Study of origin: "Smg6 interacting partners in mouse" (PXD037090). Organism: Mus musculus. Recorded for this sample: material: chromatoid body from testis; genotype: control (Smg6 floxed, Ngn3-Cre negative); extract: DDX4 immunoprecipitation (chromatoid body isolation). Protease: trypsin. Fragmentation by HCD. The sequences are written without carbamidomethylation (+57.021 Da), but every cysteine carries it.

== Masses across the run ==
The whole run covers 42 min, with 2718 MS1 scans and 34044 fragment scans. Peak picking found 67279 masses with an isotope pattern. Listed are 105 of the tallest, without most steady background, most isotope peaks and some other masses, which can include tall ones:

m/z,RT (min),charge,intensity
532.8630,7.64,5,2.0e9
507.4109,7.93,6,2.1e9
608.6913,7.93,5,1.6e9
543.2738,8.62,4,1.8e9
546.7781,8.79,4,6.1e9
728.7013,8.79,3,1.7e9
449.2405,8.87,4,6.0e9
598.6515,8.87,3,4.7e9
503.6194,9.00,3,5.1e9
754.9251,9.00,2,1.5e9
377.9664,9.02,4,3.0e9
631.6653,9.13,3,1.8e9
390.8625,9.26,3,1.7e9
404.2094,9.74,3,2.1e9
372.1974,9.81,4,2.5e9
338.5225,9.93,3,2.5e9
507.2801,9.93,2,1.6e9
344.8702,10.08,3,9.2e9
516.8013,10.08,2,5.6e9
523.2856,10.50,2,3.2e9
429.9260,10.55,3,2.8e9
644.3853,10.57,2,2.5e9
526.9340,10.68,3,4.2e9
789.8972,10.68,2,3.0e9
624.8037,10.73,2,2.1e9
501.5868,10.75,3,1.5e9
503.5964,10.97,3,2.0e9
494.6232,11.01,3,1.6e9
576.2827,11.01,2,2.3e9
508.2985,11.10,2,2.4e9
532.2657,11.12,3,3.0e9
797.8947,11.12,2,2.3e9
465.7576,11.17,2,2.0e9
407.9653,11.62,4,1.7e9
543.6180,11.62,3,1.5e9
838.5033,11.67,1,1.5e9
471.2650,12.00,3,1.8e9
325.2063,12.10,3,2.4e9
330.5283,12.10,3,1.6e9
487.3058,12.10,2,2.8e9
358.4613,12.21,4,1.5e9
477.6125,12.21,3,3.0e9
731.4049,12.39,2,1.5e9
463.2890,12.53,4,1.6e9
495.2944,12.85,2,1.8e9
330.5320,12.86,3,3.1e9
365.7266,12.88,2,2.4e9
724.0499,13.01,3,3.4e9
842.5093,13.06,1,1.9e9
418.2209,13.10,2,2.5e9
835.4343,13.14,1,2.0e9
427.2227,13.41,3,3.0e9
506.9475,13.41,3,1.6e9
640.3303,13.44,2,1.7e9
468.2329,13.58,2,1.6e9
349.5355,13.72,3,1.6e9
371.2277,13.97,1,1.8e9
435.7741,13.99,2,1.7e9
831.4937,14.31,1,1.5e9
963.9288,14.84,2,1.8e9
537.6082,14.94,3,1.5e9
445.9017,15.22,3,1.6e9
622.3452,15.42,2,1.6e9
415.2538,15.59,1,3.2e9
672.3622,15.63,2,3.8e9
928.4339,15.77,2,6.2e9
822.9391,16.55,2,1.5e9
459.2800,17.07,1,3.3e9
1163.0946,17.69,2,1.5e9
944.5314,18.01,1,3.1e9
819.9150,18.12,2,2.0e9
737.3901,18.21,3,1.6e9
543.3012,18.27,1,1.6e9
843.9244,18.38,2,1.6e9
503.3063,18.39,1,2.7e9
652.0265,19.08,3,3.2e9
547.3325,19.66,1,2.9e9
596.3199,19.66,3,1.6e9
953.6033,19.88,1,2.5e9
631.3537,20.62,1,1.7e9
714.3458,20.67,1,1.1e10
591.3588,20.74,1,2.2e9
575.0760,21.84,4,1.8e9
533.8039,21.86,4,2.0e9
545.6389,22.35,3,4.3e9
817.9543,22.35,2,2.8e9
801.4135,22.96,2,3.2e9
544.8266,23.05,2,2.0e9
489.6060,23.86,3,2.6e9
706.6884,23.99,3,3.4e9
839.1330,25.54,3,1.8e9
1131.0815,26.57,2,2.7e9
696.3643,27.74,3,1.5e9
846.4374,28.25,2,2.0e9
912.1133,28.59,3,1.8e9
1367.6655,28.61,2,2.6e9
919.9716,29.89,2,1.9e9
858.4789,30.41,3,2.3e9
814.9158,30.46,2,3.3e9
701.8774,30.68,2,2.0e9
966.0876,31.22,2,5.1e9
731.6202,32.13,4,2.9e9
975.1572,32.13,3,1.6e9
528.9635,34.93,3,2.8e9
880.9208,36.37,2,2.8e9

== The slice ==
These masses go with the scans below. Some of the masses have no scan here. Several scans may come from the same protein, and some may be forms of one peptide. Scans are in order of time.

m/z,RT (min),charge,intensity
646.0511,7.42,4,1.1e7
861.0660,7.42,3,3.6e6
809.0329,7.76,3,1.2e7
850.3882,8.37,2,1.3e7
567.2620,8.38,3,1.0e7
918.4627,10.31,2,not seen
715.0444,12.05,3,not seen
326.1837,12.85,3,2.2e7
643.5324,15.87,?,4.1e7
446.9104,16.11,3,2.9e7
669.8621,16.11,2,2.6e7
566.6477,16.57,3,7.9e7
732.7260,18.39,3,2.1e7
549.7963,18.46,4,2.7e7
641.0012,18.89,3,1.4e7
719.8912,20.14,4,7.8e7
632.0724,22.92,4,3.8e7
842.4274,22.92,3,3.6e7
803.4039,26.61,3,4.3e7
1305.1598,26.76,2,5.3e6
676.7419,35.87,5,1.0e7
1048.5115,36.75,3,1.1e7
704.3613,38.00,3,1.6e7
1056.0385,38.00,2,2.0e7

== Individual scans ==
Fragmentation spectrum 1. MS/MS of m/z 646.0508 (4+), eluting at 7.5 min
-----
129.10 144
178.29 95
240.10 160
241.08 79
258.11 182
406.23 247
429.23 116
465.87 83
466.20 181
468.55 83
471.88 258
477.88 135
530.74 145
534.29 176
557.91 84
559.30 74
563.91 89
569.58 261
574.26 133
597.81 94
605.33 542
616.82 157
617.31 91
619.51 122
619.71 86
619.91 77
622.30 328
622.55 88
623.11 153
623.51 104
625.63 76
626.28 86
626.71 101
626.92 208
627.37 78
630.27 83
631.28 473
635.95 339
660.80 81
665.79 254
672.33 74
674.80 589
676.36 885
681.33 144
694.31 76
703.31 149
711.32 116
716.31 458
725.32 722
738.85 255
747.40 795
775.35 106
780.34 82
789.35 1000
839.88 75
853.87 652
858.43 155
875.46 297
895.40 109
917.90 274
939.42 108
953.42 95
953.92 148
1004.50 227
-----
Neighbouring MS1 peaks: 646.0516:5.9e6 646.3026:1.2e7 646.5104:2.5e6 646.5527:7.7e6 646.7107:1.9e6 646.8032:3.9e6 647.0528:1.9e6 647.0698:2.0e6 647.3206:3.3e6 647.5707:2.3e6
Interpreted peaks: 406.23 (y(4)), 534.29 (y(5)), 605.33 (y(6)), 676.36 (y(7)), 747.40 (y(8)), 875.46 (y(9)), 1004.50 (y(10)), 617.31 (y(12)^2), 530.74 (b(9)^2), 574.26 (b(10)^2), 631.28 (b(11)^2), 674.80 (b(12)^2), 725.32 (b(13)^2), 789.35 (b(14)^2), 853.87 (b(15)^2), 569.58 (b(15)^3), 917.90 (b(16)^2), 953.42 (b(17)^2), 635.95 (b(17)^3), 129.10 (y(1)-18), 858.43 (y(9)-17), 429.23 (y(9)-18^2), 665.79 (b(12)-18^2), 716.31 (b(13)-18^2), 780.34 (b(14)-18^2), 240.10 (internal QE-18), 258.11 (internal QE), 953.92 (b(17)^2 iso1)
Rank 1: RQNTSSRDDSNSTQEQAAAQGTTK, 99%

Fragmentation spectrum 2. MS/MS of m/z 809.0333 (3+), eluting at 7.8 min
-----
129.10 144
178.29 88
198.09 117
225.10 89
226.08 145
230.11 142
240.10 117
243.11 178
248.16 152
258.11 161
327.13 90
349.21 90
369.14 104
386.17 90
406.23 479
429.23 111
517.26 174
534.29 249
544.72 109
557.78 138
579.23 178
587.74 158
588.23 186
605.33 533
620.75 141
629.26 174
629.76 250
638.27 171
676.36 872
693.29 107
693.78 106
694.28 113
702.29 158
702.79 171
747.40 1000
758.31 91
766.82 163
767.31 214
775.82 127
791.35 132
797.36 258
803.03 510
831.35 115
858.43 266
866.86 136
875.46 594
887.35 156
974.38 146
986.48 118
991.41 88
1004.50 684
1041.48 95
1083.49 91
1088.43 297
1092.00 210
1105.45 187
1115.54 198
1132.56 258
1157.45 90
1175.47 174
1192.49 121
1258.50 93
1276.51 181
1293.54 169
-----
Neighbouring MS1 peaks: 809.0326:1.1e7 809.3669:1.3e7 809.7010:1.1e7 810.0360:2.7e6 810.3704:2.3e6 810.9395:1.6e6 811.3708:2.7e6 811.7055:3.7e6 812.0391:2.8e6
Compared with scan 1, the neutral mass is about 156.10 Da lighter. The peaks in common include that scan's y(4), y(5), y(6), y(7), y(8), y(9) and y(10). Moved by the same mass, divided by the ion's charge: that scan's b(15)^2 to 775.82 (b(14)^2 here).
Interpreted peaks: 248.16 (y(2)), 349.21 (y(3)), 406.23 (y(4)), 534.29 (y(5)), 605.33 (y(6)), 676.36 (y(7)), 747.40 (y(8)), 875.46 (y(9)), 1004.50 (y(10)), 1132.56 (y(11)), 1041.48 (y(20)^2), 1092.00 (y(21)^2), 243.11 (b(2)), 991.41 (b(9)), 1105.45 (b(10)), 1192.49 (b(11)), 1293.54 (b(12)), 775.82 (b(14)^2), 129.10 (y(1)-18), 517.26 (y(5)-17), 858.43 (y(9)-17), 429.23 (y(9)-18^2), 986.48 (y(10)-18), 1115.54 (y(11)-17), 557.78 (y(11)-18^2), 1083.49 (y(21)-17^2), 225.10 (b(2)-18), 226.08 (b(2)-17), 327.13 (b(3)-17), 887.35 (b(8)-17), 974.38 (b(9)-17), 1088.43 (b(10)-17), 544.72 (b(10)-17^2), 1175.47 (b(11)-17), 587.74 (b(11)-18^2), 588.23 (b(11)-17^2), 1276.51 (b(12)-17), 638.27 (b(12)-18^2), 702.29 (b(13)-18^2), 702.79 (b(13)-17^2), 766.82 (b(14)-18^2), 767.31 (b(14)-17^2), 831.35 (b(15)-17^2), 866.86 (b(16)-17^2), 803.03 (parent-18^3), 230.11 (internal TQ), 240.10 (internal QE-18), 258.11 (internal QE), 386.17 (internal QEQ)
Rank 1: QNTSSRDDSNSTQEQAAAQGTTK, 99%

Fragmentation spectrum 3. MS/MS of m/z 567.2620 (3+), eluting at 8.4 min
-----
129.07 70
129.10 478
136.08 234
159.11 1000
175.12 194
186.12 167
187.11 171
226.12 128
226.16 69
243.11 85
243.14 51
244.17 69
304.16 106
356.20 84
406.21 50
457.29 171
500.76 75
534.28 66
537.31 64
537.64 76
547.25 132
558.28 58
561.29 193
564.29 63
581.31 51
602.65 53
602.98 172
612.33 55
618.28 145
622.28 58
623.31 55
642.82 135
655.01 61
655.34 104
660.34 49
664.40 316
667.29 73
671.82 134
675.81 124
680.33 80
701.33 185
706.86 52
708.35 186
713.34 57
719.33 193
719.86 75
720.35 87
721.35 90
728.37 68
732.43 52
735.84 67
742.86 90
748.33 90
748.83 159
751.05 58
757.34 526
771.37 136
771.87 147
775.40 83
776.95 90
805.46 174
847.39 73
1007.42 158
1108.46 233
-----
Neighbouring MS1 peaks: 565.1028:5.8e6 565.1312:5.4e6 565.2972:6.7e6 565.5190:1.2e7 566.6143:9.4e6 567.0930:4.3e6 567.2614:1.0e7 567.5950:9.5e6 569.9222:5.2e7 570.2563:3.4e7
Interpreted peaks: 175.12 (y(1)), 304.16 (y(2)), 547.25 (y(4)), 618.28 (y(5)), 719.33 (y(6)), 847.39 (y(7)), 1007.42 (y(8)), 1108.46 (y(9)), 675.81 (y(11)^2), 757.34 (y(12)^2), 187.11 (b(2)), 667.29 (y(11)-17^2), 748.33 (y(12)-18^2), 748.83 (y(12)-17^2), 159.11 (a(2)), 243.14 (internal NK), 406.21 (internal YNK), 136.08 (imm. Y)
Rank 1: SVYNKTCQTANEER, 99%

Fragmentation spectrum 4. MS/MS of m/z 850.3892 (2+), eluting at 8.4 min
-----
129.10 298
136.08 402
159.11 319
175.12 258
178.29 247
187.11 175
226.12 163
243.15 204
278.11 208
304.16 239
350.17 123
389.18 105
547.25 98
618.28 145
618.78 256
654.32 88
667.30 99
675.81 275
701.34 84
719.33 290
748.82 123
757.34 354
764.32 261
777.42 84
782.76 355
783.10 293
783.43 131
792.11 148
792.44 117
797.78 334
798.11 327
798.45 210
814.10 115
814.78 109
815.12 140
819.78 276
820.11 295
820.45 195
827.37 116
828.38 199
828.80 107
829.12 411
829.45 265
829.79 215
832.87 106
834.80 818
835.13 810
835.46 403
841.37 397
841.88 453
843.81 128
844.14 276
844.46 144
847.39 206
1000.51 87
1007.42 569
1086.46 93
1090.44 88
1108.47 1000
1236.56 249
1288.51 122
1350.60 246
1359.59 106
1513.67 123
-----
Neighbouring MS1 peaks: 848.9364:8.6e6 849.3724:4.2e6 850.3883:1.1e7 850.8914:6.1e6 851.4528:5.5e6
Same neutral mass as scan 3, at another charge and at about the same time. Shared peaks include that scan's y(4), y(5), y(6), y(7), y(8), y(9), y(11)^2 and y(12)^2.
Interpreted peaks: 175.12 (y(1)), 304.16 (y(2)), 547.25 (y(4)), 618.28 (y(5)), 719.33 (y(6)), 847.39 (y(7)), 1007.42 (y(8)), 1108.47 (y(9)), 1236.56 (y(10)), 618.78 (y(10)^2), 1350.60 (y(11)), 675.81 (y(11)^2), 1513.67 (y(12)), 757.34 (y(12)^2), 187.11 (b(2)), 350.17 (b(3)), 667.30 (y(11)-17^2), 748.82 (y(12)-17^2), 159.11 (a(2)), 841.88 (parent-17^2), 243.15 (internal NK), 278.11 (internal YN), 136.08 (imm. Y)
Rank 1: SVYNKTCQTANEER, 99%

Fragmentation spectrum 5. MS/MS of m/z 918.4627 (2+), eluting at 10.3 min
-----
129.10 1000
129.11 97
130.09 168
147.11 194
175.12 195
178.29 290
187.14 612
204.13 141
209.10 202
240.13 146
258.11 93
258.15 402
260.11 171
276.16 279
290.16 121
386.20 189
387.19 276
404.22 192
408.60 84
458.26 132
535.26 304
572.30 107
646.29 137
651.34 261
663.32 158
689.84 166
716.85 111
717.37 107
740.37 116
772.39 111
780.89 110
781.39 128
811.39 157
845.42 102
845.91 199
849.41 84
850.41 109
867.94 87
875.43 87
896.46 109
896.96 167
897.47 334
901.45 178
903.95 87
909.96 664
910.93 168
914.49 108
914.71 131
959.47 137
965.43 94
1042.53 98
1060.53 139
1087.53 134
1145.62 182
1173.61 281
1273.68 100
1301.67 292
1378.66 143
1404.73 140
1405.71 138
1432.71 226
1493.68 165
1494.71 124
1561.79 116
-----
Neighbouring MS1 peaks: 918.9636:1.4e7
Interpreted peaks: 147.11 (y(1)), 276.16 (y(2)), 404.22 (y(3)), 535.26 (y(4)), 663.32 (y(5)), 1378.66 (y(11)), 689.84 (y(11)^2), 1493.68 (y(12)), 811.39 (y(13)^2), 867.94 (y(14)^2), 458.26 (b(4)), 959.47 (b(8)), 1060.53 (b(9)), 1173.61 (b(10)), 1301.67 (b(11)), 651.34 (b(11)^2), 1432.71 (b(12)), 716.85 (b(12)^2), 780.89 (b(13)^2), 845.42 (b(14)^2), 129.10 (y(1)-18), 130.09 (y(1)-17), 258.15 (y(2)-18), 386.20 (y(3)-18), 387.19 (y(3)-17), 646.29 (y(5)-17), 1042.53 (b(9)-18), 187.14 (a(2)), 1145.62 (a(10)), 1273.68 (a(11)), 909.96 (parent-17^2), 260.11 (internal QM), 129.11 (imm. R), 781.39 (b(13)^2 iso1)
Rank 1: TLKDSERETIQMQEK, 99%

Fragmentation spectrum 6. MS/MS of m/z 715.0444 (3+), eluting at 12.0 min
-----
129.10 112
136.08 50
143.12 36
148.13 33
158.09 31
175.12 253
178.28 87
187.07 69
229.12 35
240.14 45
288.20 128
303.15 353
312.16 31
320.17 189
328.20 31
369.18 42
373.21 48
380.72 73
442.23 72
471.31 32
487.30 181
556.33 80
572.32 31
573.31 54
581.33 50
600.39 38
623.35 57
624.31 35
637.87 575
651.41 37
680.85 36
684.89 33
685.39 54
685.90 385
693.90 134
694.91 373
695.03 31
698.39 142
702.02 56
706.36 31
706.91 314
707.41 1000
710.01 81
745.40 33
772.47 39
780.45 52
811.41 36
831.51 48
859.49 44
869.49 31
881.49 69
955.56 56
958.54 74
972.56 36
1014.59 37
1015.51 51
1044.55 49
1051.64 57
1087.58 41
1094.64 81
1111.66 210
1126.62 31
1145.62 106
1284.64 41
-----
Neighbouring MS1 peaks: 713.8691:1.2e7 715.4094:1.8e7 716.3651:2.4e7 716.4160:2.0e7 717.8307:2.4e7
Interpreted peaks: 175.12 (y(1)), 1015.51 (y(9)), 1284.64 (y(12)), 623.35 (b(7)), 380.72 (b(8)^2), 859.49 (b(9)), 158.09 (y(1)-17)
Rank 1: RGPGVGVHVPATPQGSPMKDR, 35%

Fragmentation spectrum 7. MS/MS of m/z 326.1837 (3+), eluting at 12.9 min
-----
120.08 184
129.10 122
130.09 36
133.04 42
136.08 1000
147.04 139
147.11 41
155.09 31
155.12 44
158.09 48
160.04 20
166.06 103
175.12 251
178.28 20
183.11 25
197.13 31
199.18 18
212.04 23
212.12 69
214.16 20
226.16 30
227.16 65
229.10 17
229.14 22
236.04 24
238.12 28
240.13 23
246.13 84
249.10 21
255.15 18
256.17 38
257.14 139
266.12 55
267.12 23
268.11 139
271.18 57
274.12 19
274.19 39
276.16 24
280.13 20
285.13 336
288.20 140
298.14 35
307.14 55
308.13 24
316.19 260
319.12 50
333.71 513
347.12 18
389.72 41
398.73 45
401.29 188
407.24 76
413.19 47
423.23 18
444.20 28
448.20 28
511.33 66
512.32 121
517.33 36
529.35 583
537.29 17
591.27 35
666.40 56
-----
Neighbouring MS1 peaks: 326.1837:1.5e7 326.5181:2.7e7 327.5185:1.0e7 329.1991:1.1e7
Interpreted peaks: 175.12 (y(1)), 288.20 (y(2)), 401.29 (y(3)), 529.35 (y(4)), 666.40 (y(5)), 333.71 (y(5)^2), 407.24 (y(6)^2), 448.20 (b(3)), 158.09 (y(1)-17), 271.18 (y(2)-17), 511.33 (y(4)-18), 512.32 (y(4)-17), 398.73 (y(6)-17^2), 257.14 (internal FH-28), 266.12 (internal HQ), 285.13 (internal FH), 413.19 (internal FHQ), 120.08 (imm. F), 136.08 (imm. Y)
Rank 1: YFHQLLR, 99%

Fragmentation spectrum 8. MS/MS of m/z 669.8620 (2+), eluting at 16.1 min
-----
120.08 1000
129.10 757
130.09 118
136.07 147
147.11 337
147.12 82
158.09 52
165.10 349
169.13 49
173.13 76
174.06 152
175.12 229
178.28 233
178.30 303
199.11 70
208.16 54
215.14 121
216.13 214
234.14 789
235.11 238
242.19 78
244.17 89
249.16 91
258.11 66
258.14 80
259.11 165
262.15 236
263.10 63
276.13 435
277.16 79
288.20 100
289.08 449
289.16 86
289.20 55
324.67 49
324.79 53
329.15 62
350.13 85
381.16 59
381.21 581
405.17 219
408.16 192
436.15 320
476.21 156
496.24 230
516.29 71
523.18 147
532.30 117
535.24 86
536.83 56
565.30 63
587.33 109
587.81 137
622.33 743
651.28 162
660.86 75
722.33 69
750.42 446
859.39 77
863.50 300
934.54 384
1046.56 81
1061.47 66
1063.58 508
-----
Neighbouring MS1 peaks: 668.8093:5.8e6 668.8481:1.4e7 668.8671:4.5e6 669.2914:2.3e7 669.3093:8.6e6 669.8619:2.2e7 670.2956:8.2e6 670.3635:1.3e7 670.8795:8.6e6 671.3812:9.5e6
Interpreted peaks: 175.12 (y(1)), 289.16 (y(2)), 565.30 (y(4)), 622.33 (y(5)), 750.42 (y(6)), 863.50 (y(7)), 934.54 (y(8)), 1063.58 (y(9)), 532.30 (y(9)^2), 276.13 (b(2)), 405.17 (b(3)), 476.21 (b(4)), 158.09 (y(1)-17), 1046.56 (y(9)-17), 587.33 (y(10)-18^2), 587.81 (y(10)-17^2), 259.11 (b(2)-17), 242.19 (internal LK), 258.11 (internal QE), 329.15 (internal QEA), 120.08 (imm. F), 136.07 (imm. Y)
Rank 1: FQEALKGYLNR, 99%

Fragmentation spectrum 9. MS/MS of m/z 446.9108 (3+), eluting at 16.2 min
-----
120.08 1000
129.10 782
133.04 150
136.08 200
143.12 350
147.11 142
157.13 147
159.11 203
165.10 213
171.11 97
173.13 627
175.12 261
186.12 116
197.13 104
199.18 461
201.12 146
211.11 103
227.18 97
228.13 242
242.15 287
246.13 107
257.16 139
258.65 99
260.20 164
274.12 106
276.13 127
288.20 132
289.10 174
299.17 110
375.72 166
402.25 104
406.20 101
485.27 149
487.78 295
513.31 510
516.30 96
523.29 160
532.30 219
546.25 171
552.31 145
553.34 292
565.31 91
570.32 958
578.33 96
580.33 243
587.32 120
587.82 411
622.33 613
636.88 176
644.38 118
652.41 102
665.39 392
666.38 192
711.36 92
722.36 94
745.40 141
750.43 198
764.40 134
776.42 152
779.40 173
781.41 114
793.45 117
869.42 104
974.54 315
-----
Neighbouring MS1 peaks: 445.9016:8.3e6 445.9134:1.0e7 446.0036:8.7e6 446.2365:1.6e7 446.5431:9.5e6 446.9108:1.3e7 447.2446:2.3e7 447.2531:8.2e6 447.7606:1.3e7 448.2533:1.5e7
Same neutral mass as scan 8, at another charge and at about the same time. Recurring here: scan 8's b(2), y(1), y(4), y(5), y(6) and y(9)^2.
Interpreted peaks: 175.12 (y(1)), 402.25 (y(3)), 565.31 (y(4)), 622.33 (y(5)), 750.43 (y(6)), 375.72 (y(6)^2), 532.30 (y(9)^2), 276.13 (b(2)), 523.29 (y(9)-18^2), 587.32 (y(10)-18^2), 587.82 (y(10)-17^2), 120.08 (imm. F), 136.08 (imm. Y)
Rank 1: FQEALKGYLNR, 99%

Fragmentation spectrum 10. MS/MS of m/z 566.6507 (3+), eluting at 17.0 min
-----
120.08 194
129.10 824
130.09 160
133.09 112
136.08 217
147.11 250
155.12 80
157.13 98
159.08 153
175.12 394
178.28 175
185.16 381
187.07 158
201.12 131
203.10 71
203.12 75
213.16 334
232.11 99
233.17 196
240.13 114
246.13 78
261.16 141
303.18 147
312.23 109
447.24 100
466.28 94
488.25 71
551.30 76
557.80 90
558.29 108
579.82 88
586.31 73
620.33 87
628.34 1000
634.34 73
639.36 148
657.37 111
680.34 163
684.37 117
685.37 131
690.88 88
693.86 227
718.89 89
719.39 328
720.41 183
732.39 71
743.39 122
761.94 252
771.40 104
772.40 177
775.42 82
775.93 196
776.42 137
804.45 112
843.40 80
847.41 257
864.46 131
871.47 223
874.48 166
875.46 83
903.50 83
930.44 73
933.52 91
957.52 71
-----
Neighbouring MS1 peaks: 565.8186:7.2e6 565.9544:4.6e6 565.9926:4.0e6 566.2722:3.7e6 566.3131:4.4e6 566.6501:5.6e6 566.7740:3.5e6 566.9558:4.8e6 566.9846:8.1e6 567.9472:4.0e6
Interpreted peaks: 175.12 (y(1)), 303.18 (y(2)), 874.48 (y(7)), 551.30 (y(10)^2), 579.82 (y(11)^2), 628.34 (y(12)^2), 693.86 (y(13)^2), 743.39 (y(14)^2), 213.16 (b(2)), 312.23 (b(3)), 185.16 (a(2))
Rank 1: IVVMPGGGITDKNLQR, 99%

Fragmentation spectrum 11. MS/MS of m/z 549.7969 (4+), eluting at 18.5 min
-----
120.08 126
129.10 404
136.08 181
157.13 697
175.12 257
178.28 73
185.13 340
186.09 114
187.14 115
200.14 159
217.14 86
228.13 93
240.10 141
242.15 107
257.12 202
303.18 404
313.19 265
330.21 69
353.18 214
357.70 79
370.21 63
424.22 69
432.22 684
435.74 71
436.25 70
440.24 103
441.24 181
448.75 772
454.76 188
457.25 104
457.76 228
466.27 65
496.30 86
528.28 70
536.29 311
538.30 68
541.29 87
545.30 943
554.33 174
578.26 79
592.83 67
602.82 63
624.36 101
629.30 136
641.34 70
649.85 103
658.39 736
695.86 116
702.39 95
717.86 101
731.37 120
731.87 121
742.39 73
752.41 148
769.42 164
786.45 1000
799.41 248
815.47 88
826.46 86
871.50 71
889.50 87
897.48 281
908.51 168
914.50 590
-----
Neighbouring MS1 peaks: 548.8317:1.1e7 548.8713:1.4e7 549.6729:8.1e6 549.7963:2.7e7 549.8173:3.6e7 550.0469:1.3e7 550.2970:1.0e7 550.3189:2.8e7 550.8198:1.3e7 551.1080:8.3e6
Interpreted peaks: 175.12 (y(1)), 496.30 (y(4)), 624.36 (y(5)), 752.41 (y(6)), 908.51 (y(8)), 454.76 (y(8)^2), 536.29 (y(9)^2), 592.83 (y(10)^2), 649.85 (y(11)^2), 629.30 (b(5)), 742.39 (b(6)), 799.41 (b(7)), 641.34 (y(11)-17^2), 136.08 (imm. Y)
Rank 1: SQRQELGVNLYGVQQHLAR, 99%

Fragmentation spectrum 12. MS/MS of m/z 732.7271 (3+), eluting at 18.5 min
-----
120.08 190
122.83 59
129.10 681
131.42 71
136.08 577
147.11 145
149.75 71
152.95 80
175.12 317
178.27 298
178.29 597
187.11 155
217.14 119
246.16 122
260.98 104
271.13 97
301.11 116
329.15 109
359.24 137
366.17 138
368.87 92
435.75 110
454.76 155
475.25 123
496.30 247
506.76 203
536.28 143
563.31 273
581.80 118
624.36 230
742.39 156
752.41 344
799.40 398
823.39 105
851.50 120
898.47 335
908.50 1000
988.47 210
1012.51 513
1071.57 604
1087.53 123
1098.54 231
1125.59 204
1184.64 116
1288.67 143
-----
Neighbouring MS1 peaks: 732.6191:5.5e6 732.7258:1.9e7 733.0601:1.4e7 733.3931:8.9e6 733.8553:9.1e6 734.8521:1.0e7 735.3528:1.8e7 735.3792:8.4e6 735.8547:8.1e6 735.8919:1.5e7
The same neutral mass as scan 11, at another charge and at about the same time. Shared peaks include that scan's b(7), y(1), y(4), y(5), y(6), y(8), y(8)^2 and y(9)^2.
Interpreted peaks: 175.12 (y(1)), 246.16 (y(2)), 359.24 (y(3)), 496.30 (y(4)), 624.36 (y(5)), 752.41 (y(6)), 851.50 (y(7)), 908.50 (y(8)), 454.76 (y(8)^2), 1071.57 (y(9)), 536.28 (y(9)^2), 1184.64 (y(10)), 742.39 (b(6)), 799.40 (b(7)), 898.47 (b(8)), 1012.51 (b(9)), 506.76 (b(9)^2), 1125.59 (b(10)), 563.31 (b(10)^2), 1288.67 (b(11)), 136.08 (imm. Y)
Rank 1: SQRQELGVNLYGVQQHLAR, 99%

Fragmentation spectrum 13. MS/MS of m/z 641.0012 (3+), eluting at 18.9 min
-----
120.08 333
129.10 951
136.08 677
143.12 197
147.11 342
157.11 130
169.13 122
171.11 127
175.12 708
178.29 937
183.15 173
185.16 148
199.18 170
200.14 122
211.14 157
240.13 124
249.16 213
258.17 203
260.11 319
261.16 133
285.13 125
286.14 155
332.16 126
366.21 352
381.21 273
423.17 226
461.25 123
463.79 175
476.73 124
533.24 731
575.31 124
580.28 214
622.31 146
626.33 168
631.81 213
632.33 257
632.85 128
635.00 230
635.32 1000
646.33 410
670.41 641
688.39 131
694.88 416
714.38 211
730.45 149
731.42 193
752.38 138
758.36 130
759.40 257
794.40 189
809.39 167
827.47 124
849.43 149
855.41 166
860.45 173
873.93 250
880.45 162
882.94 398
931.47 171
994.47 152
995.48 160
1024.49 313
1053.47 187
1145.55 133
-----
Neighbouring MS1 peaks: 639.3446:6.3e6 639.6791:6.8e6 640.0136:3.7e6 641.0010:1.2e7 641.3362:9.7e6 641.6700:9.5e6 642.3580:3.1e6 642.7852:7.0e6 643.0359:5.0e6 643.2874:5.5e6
Interpreted peaks: 175.12 (y(1)), 258.17 (y(4)^2), 731.42 (y(6)), 366.21 (y(6)^2), 694.88 (y(12)^2), 752.38 (y(13)^2), 882.94 (y(15)^2), 533.24 (b(4)), 646.33 (b(5)), 759.40 (b(6)), 860.45 (b(7)), 873.93 (b(15)^2), 157.11 (y(1)-18), 714.38 (y(6)-17), 1145.55 (y(10)-17), 635.00 (parent-18^3), 635.32 (parent-17^3), 120.08 (imm. F)
Rank 1: RFNDLITNSESEIARR, 99%

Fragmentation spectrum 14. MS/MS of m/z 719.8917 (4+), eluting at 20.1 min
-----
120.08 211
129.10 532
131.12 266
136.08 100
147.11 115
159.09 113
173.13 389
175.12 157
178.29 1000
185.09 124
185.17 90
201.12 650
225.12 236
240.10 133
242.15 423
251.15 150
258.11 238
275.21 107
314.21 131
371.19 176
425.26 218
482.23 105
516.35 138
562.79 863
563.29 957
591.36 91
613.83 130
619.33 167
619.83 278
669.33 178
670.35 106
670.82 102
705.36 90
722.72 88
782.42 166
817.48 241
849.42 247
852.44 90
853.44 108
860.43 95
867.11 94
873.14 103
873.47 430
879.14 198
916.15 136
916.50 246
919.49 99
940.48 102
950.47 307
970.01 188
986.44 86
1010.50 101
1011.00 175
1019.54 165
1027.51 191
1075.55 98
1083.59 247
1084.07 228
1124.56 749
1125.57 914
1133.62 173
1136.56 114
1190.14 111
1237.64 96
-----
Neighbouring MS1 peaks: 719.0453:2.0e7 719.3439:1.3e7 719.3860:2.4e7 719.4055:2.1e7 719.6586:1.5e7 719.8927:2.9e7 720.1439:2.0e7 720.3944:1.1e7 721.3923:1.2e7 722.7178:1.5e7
Interpreted peaks: 147.11 (y(1)), 275.21 (y(2)), 516.35 (y(4)), 817.48 (y(7)), 919.49 (y(15)^2), 970.01 (y(16)^2), 1019.54 (y(17)^2), 1083.59 (y(18)^2), 722.72 (y(18)^3), 879.14 (y(22)^3), 242.15 (b(2)), 860.43 (b(14)^2), 129.10 (y(1)-18), 225.12 (b(2)-17), 482.23 (b(4)-17)
Rank 1: LQQELVQVTHEREEQLVSVDQLKK, 90%
Apparently also in the isolation window: SLLPSSALEDHLR, 2+, precursor 719.39. Ions: 175.12 (y(1)), 201.12 (b(2)), 314.21 (b(3)), 425.26 (y(3)), 669.33 (y(5)), 782.42 (y(6)), 940.48 (y(8)), 1027.51 (y(9)), 1124.56 (y(10))

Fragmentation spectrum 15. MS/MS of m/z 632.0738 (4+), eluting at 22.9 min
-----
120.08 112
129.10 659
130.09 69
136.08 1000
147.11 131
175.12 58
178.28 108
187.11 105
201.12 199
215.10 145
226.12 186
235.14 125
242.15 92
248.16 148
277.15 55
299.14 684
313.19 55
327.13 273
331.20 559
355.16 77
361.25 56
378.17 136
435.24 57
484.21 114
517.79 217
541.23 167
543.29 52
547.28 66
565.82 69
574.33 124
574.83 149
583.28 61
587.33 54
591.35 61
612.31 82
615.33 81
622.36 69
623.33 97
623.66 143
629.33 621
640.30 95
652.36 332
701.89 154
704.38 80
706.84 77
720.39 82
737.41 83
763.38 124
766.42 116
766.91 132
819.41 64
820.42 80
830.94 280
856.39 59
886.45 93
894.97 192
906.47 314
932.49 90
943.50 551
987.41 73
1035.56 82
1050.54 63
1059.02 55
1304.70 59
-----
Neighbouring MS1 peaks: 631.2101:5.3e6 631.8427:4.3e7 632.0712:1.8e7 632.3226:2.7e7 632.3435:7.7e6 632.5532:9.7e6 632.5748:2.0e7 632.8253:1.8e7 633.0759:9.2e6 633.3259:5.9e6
Interpreted peaks: 147.11 (y(1)), 248.16 (y(2)), 361.25 (y(3)), 652.36 (y(10)^2), 435.24 (y(10)^3), 701.89 (y(11)^2), 766.42 (y(12)^2), 830.94 (y(13)^2), 894.97 (y(14)^2), 943.50 (y(15)^2), 629.33 (y(15)^3), 1050.54 (y(17)^2), 327.13 (b(2)), 541.23 (b(4)), 640.30 (b(5)), 129.10 (y(1)-18), 130.09 (y(1)-17), 299.14 (a(2)), 187.11 (internal VD-28), 215.10 (internal VD), 226.12 (internal PQ), 355.16 (internal PQE), 378.17 (internal YVD), 484.21 (internal PQEE), 583.28 (internal PQEEV), 120.08 (imm. F), 136.08 (imm. Y), 766.91 (y(12)^2 iso1)
Rank 1: YYVDVPQEEVPFRYHELITK, 99%
Apparently also in the isolation window: DIKWEFIPSK, 2+, precursor 631.84. Ions: 331.20 (y(3)), 591.35 (y(5)), 720.39 (y(6)), 819.41 (b(6)), 906.47 (y(7)), 932.49 (b(7))

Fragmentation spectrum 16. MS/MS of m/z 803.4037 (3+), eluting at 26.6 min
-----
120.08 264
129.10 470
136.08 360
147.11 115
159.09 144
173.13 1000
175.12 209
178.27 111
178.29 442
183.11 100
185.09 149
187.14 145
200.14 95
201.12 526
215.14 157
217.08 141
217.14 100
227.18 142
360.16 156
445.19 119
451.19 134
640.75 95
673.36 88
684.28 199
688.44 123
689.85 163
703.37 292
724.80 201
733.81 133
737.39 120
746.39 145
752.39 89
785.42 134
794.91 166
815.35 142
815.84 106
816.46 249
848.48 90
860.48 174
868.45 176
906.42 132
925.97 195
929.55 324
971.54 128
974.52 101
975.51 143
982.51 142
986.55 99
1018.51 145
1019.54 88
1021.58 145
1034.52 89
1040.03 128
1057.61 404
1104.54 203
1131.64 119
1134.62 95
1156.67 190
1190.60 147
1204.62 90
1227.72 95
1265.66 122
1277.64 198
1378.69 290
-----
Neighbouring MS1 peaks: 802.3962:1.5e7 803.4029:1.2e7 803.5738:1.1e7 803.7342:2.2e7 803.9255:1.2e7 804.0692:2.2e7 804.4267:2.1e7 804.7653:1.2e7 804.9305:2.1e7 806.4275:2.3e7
Interpreted peaks: 147.11 (y(1)), 860.48 (y(8)), 975.51 (y(9)), 1190.60 (y(12)), 1277.64 (y(13)), 1378.69 (y(14)), 689.85 (y(14)^2), 746.39 (y(15)^2), 868.45 (y(17)^2), 925.97 (y(18)^2), 982.51 (y(19)^2), 1040.03 (y(20)^2), 1104.54 (y(21)^2), 201.12 (b(2)), 445.19 (b(4)), 129.10 (y(1)-18), 737.39 (y(15)-18^2), 183.11 (b(2)-18), 173.13 (a(2)), 360.16 (internal IDM)
Rank 1: SLEDIDMLLTSGSADGSLQKAEK, 99%

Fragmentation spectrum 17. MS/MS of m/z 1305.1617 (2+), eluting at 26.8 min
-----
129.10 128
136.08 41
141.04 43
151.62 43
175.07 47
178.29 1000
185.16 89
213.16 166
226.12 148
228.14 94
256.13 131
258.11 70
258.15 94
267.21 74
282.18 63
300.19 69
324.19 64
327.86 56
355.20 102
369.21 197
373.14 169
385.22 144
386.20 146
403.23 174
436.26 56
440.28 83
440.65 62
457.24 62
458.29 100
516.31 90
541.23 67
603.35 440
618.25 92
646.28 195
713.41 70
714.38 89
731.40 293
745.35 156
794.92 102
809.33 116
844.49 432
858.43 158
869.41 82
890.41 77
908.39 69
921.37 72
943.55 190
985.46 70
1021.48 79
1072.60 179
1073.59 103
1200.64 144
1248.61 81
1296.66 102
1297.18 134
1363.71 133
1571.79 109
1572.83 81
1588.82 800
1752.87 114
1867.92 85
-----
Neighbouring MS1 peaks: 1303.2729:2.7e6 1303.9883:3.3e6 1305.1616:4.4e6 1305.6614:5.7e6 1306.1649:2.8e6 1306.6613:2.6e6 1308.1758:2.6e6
Interpreted peaks: 403.23 (y(3)), 516.31 (y(4)), 603.35 (y(5)), 731.40 (y(6)), 844.49 (y(7)), 943.55 (y(8)), 1072.60 (y(9)), 1200.64 (y(10)), 1363.71 (y(11)), 1588.82 (y(13)), 794.92 (y(13)^2), 213.16 (b(2)), 300.19 (b(3)), 858.43 (b(8)), 1021.48 (b(9)), 129.10 (y(1)-18), 258.15 (y(2)-17), 385.22 (y(3)-18), 386.20 (y(3)-17), 714.38 (y(6)-17), 1571.79 (y(13)-17), 282.18 (b(3)-18), 369.21 (b(4)-18), 185.16 (a(2)), 1296.66 (parent-17^2), 175.07 (internal SS), 226.12 (internal PQ), 228.14 (internal VQ), 258.11 (internal QE), 373.14 (internal QED), 457.24 (internal QSIQ), 745.35 (internal PQYQEV), 136.08 (imm. Y)
Rank 1: VLSSVQEDYPQYQEVLQSIQQK, 99%

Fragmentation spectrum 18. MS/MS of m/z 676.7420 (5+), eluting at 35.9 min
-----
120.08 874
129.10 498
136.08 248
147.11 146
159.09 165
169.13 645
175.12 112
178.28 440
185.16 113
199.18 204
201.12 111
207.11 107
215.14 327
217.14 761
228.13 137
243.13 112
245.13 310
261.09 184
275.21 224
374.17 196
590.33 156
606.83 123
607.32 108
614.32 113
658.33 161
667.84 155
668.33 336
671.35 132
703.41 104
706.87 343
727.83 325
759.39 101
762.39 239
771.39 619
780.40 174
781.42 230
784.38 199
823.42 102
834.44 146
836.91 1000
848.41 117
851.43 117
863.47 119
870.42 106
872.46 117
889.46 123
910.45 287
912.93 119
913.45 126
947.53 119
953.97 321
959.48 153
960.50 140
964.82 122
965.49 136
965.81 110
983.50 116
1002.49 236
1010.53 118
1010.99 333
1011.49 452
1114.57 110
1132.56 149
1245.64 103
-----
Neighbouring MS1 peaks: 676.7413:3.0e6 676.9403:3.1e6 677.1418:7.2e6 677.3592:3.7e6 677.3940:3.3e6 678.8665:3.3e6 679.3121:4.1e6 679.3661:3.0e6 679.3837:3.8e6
Interpreted peaks: 147.11 (y(1)), 275.21 (y(2)), 590.33 (y(4)), 703.41 (y(5)), 834.44 (y(6)), 947.53 (y(7)), 606.83 (y(9)^2), 671.35 (y(10)^2), 706.87 (y(11)^2), 771.39 (y(12)^2), 836.91 (y(13)^2), 910.45 (y(14)^2), 953.97 (y(15)^2), 1010.99 (y(16)^2), 964.82 (y(24)^3), 1002.49 (y(25)^3), 245.13 (b(2)), 374.17 (b(3)), 1132.56 (b(10)), 1245.64 (b(11)), 780.40 (b(14)^2), 129.10 (y(1)-18), 762.39 (y(12)-18^2), 614.32 (b(11)-18^2), 217.14 (a(2)), 201.12 (internal LS), 215.14 (internal TL), 228.13 (internal LN), 243.13 (internal EL), 261.09 (internal ME), 120.08 (imm. F), 159.09 (imm. W), 1011.49 (y(16)^2 iso1)
Rank 1: LMELSEEKATLLNSFMEAEHQIMLWEKK isolated at M+1, 99%

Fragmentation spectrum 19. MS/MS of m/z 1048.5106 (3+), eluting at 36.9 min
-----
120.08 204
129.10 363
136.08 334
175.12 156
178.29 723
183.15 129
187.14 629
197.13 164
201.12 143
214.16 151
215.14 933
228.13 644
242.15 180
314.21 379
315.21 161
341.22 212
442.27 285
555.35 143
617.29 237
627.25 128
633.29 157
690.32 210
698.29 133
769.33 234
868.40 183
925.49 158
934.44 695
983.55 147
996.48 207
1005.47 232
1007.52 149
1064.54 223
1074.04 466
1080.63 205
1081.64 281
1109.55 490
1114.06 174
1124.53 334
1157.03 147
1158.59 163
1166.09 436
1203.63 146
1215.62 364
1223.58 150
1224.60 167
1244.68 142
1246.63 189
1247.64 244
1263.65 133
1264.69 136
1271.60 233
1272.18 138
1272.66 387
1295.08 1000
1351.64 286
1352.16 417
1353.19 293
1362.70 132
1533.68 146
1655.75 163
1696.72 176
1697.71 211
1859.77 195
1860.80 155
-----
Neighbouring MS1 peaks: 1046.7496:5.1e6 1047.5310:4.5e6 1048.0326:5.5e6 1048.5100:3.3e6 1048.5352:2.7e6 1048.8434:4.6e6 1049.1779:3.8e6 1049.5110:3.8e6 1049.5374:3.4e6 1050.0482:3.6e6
Interpreted peaks: 633.29 (y(5)), 690.32 (y(6)), 934.44 (y(8)), 1005.47 (y(9)), 1533.68 (y(13)), 1696.72 (y(14)), 1859.77 (y(15)), 1295.08 (y(22)^2), 1351.64 (y(23)^2), 215.14 (b(2)), 314.21 (b(3)), 442.27 (b(4)), 555.35 (b(5)), 129.10 (y(1)-18), 197.13 (b(2)-18), 996.48 (b(17)-18^2), 187.14 (a(2)), 341.22 (internal LVQ), 617.29 (internal PTSSML), 120.08 (imm. F), 136.08 (imm. Y), 1697.71 (y(14) iso1)
Rank 1: TLVQLPTSSMLLYYFDHEAPFGPEEMK, 90%

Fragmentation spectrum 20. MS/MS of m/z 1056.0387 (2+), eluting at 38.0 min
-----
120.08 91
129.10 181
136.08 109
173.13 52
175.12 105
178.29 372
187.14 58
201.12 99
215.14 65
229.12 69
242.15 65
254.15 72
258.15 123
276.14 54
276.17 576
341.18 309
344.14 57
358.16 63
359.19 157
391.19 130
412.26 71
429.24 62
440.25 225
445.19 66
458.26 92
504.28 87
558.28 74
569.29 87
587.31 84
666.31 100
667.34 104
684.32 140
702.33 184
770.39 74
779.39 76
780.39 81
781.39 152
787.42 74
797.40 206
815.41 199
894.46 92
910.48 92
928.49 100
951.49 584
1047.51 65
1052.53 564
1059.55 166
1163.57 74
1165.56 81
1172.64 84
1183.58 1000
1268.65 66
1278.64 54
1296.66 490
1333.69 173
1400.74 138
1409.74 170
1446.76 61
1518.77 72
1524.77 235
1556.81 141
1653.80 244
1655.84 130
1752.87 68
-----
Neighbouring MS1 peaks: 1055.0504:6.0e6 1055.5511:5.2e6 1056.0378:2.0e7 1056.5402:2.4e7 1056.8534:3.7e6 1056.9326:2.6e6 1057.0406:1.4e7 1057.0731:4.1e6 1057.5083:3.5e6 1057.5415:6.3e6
Interpreted peaks: 175.12 (y(1)), 276.17 (y(2)), 391.19 (y(3)), 504.28 (y(4)), 667.34 (y(5)), 781.39 (y(6)), 894.46 (y(7)), 951.49 (y(8)), 1052.53 (y(9)), 1183.58 (y(10)), 1296.66 (y(11)), 1409.74 (y(12)), 1524.77 (y(13)), 1653.80 (y(14)), 1752.87 (y(15)), 258.15 (b(3)), 359.19 (b(4)), 458.26 (b(5)), 587.31 (b(6)), 702.33 (b(7)), 815.41 (b(8)), 928.49 (b(9)), 1059.55 (b(10)), 1165.56 (y(10)-18), 1278.64 (y(11)-18), 341.18 (b(4)-18), 440.25 (b(5)-18), 569.29 (b(6)-18), 684.32 (b(7)-18), 797.40 (b(8)-18), 910.48 (b(9)-18), 787.42 (a(8)), 1047.51 (parent-17^2), 173.13 (internal TV-28), 187.14 (internal LT-28), 201.12 (internal TV), 215.14 (internal LT), 229.12 (internal VE), 358.16 (internal EDL), 445.19 (internal TVED), 136.08 (imm. Y)
Rank 1: SGLTVEDLIMTGINYLDTR, 99%

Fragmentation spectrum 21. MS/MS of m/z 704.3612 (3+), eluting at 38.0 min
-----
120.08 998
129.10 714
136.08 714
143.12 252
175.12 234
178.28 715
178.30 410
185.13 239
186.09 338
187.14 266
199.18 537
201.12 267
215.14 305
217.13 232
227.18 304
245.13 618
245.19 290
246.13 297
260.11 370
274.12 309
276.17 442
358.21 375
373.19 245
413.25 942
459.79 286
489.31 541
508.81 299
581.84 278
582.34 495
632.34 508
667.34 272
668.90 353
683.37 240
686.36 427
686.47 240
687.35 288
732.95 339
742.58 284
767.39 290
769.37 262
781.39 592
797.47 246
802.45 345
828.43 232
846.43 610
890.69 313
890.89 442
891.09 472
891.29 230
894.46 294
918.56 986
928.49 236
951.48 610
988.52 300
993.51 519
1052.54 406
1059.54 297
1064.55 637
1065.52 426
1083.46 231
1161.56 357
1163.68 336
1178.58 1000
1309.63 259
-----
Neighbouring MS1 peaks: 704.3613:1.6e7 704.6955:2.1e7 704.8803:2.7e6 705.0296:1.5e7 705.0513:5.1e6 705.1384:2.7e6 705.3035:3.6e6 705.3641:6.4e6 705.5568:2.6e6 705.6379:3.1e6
Same neutral mass as scan 20, at another charge and at about the same time. Shared peaks include scan 20's b(10), y(1), y(2), y(5), y(6), y(7), y(8) and y(9).
Interpreted peaks: 175.12 (y(1)), 276.17 (y(2)), 667.34 (y(5)), 781.39 (y(6)), 894.46 (y(7)), 951.48 (y(8)), 1052.54 (y(9)), 928.49 (b(9)), 1059.54 (b(10)), 136.08 (imm. Y)
Rank 1: SGLTVEDLIMTGINYLDTR, 90%

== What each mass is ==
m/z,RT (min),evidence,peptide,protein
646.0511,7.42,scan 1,RQNTSSRDDSNSTQEQAAAQGTTK,Hirip3
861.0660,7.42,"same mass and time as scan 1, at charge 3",RQNTSSRDDSNSTQEQAAAQGTTK,Hirip3
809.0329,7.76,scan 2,QNTSSRDDSNSTQEQAAAQGTTK,Hirip3
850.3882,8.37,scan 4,SVYNKTCQTANEER,Ccdc40
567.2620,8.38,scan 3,SVYNKTCQTANEER,Ccdc40
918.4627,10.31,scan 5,TLKDSERETIQMQEK,Ccdc40
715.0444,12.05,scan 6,RGPGVGVHVPATPQGSPMKDR (only a guess),"Tbcel, if the peptide is right"
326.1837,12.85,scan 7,YFHQLLR,Ccdc40
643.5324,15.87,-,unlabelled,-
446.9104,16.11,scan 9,FQEALKGYLNR,Ccdc40
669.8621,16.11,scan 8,FQEALKGYLNR,Ccdc40
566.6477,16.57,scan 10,IVVMPGGGITDKNLQR,Cutc
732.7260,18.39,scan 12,SQRQELGVNLYGVQQHLAR,Ccdc40
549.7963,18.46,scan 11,SQRQELGVNLYGVQQHLAR,Ccdc40
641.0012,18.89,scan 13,RFNDLITNSESEIARR,Ccdc40
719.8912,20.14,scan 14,LQQELVQVTHEREEQLVSVDQLKK,Ccdc40
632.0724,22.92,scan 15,YYVDVPQEEVPFRYHELITK,Tbcel
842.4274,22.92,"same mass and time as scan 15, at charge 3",YYVDVPQEEVPFRYHELITK,Tbcel
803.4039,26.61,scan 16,SLEDIDMLLTSGSADGSLQKAEK,Odad4
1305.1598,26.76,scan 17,VLSSVQEDYPQYQEVLQSIQQK,Ccdc40
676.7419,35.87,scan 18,LMELSEEKATLLNSFMEAEHQIMLWEKK isolated at M+1,Ccdc40
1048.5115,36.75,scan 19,TLVQLPTSSMLLYYFDHEAPFGPEEMK,Tbcel
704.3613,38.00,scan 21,SGLTVEDLIMTGINYLDTR,Odad4
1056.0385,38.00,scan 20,SGLTVEDLIMTGINYLDTR,Odad4

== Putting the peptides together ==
- Scans 1 and 2: 2 peptides of HIRA-interacting protein 3 (Hirip3, Q8BLH7). These scans cover residues 355-378 of its 601 residues.
- Scans 3, 4, 5, 7, 8, 9, 11, 12, 13, 14, 17 and 18: 9 peptides of Coiled-coil domain-containing protein 40 (Ccdc40, Q8BI79). These scans cover residues 341-351, 372-390, 421-434, 698-704, 754-769, 830-853, 921-963 and 1160-1181 of its 1192 residues.
- Scans 15 and 19: 2 peptides of Tubulin-specific chaperone cofactor E-like protein (Tbcel, Q8C5W3). These scans cover residues 307-326 and 374-400 of its 424 residues. Scan 6 may belong here too.
- Scans 16, 20 and 21: 2 peptides of Outer dynein arm-docking complex subunit 4 (Odad4, Q9D4B2). These scans cover residues 215-233 and 275-297 of its 624 residues.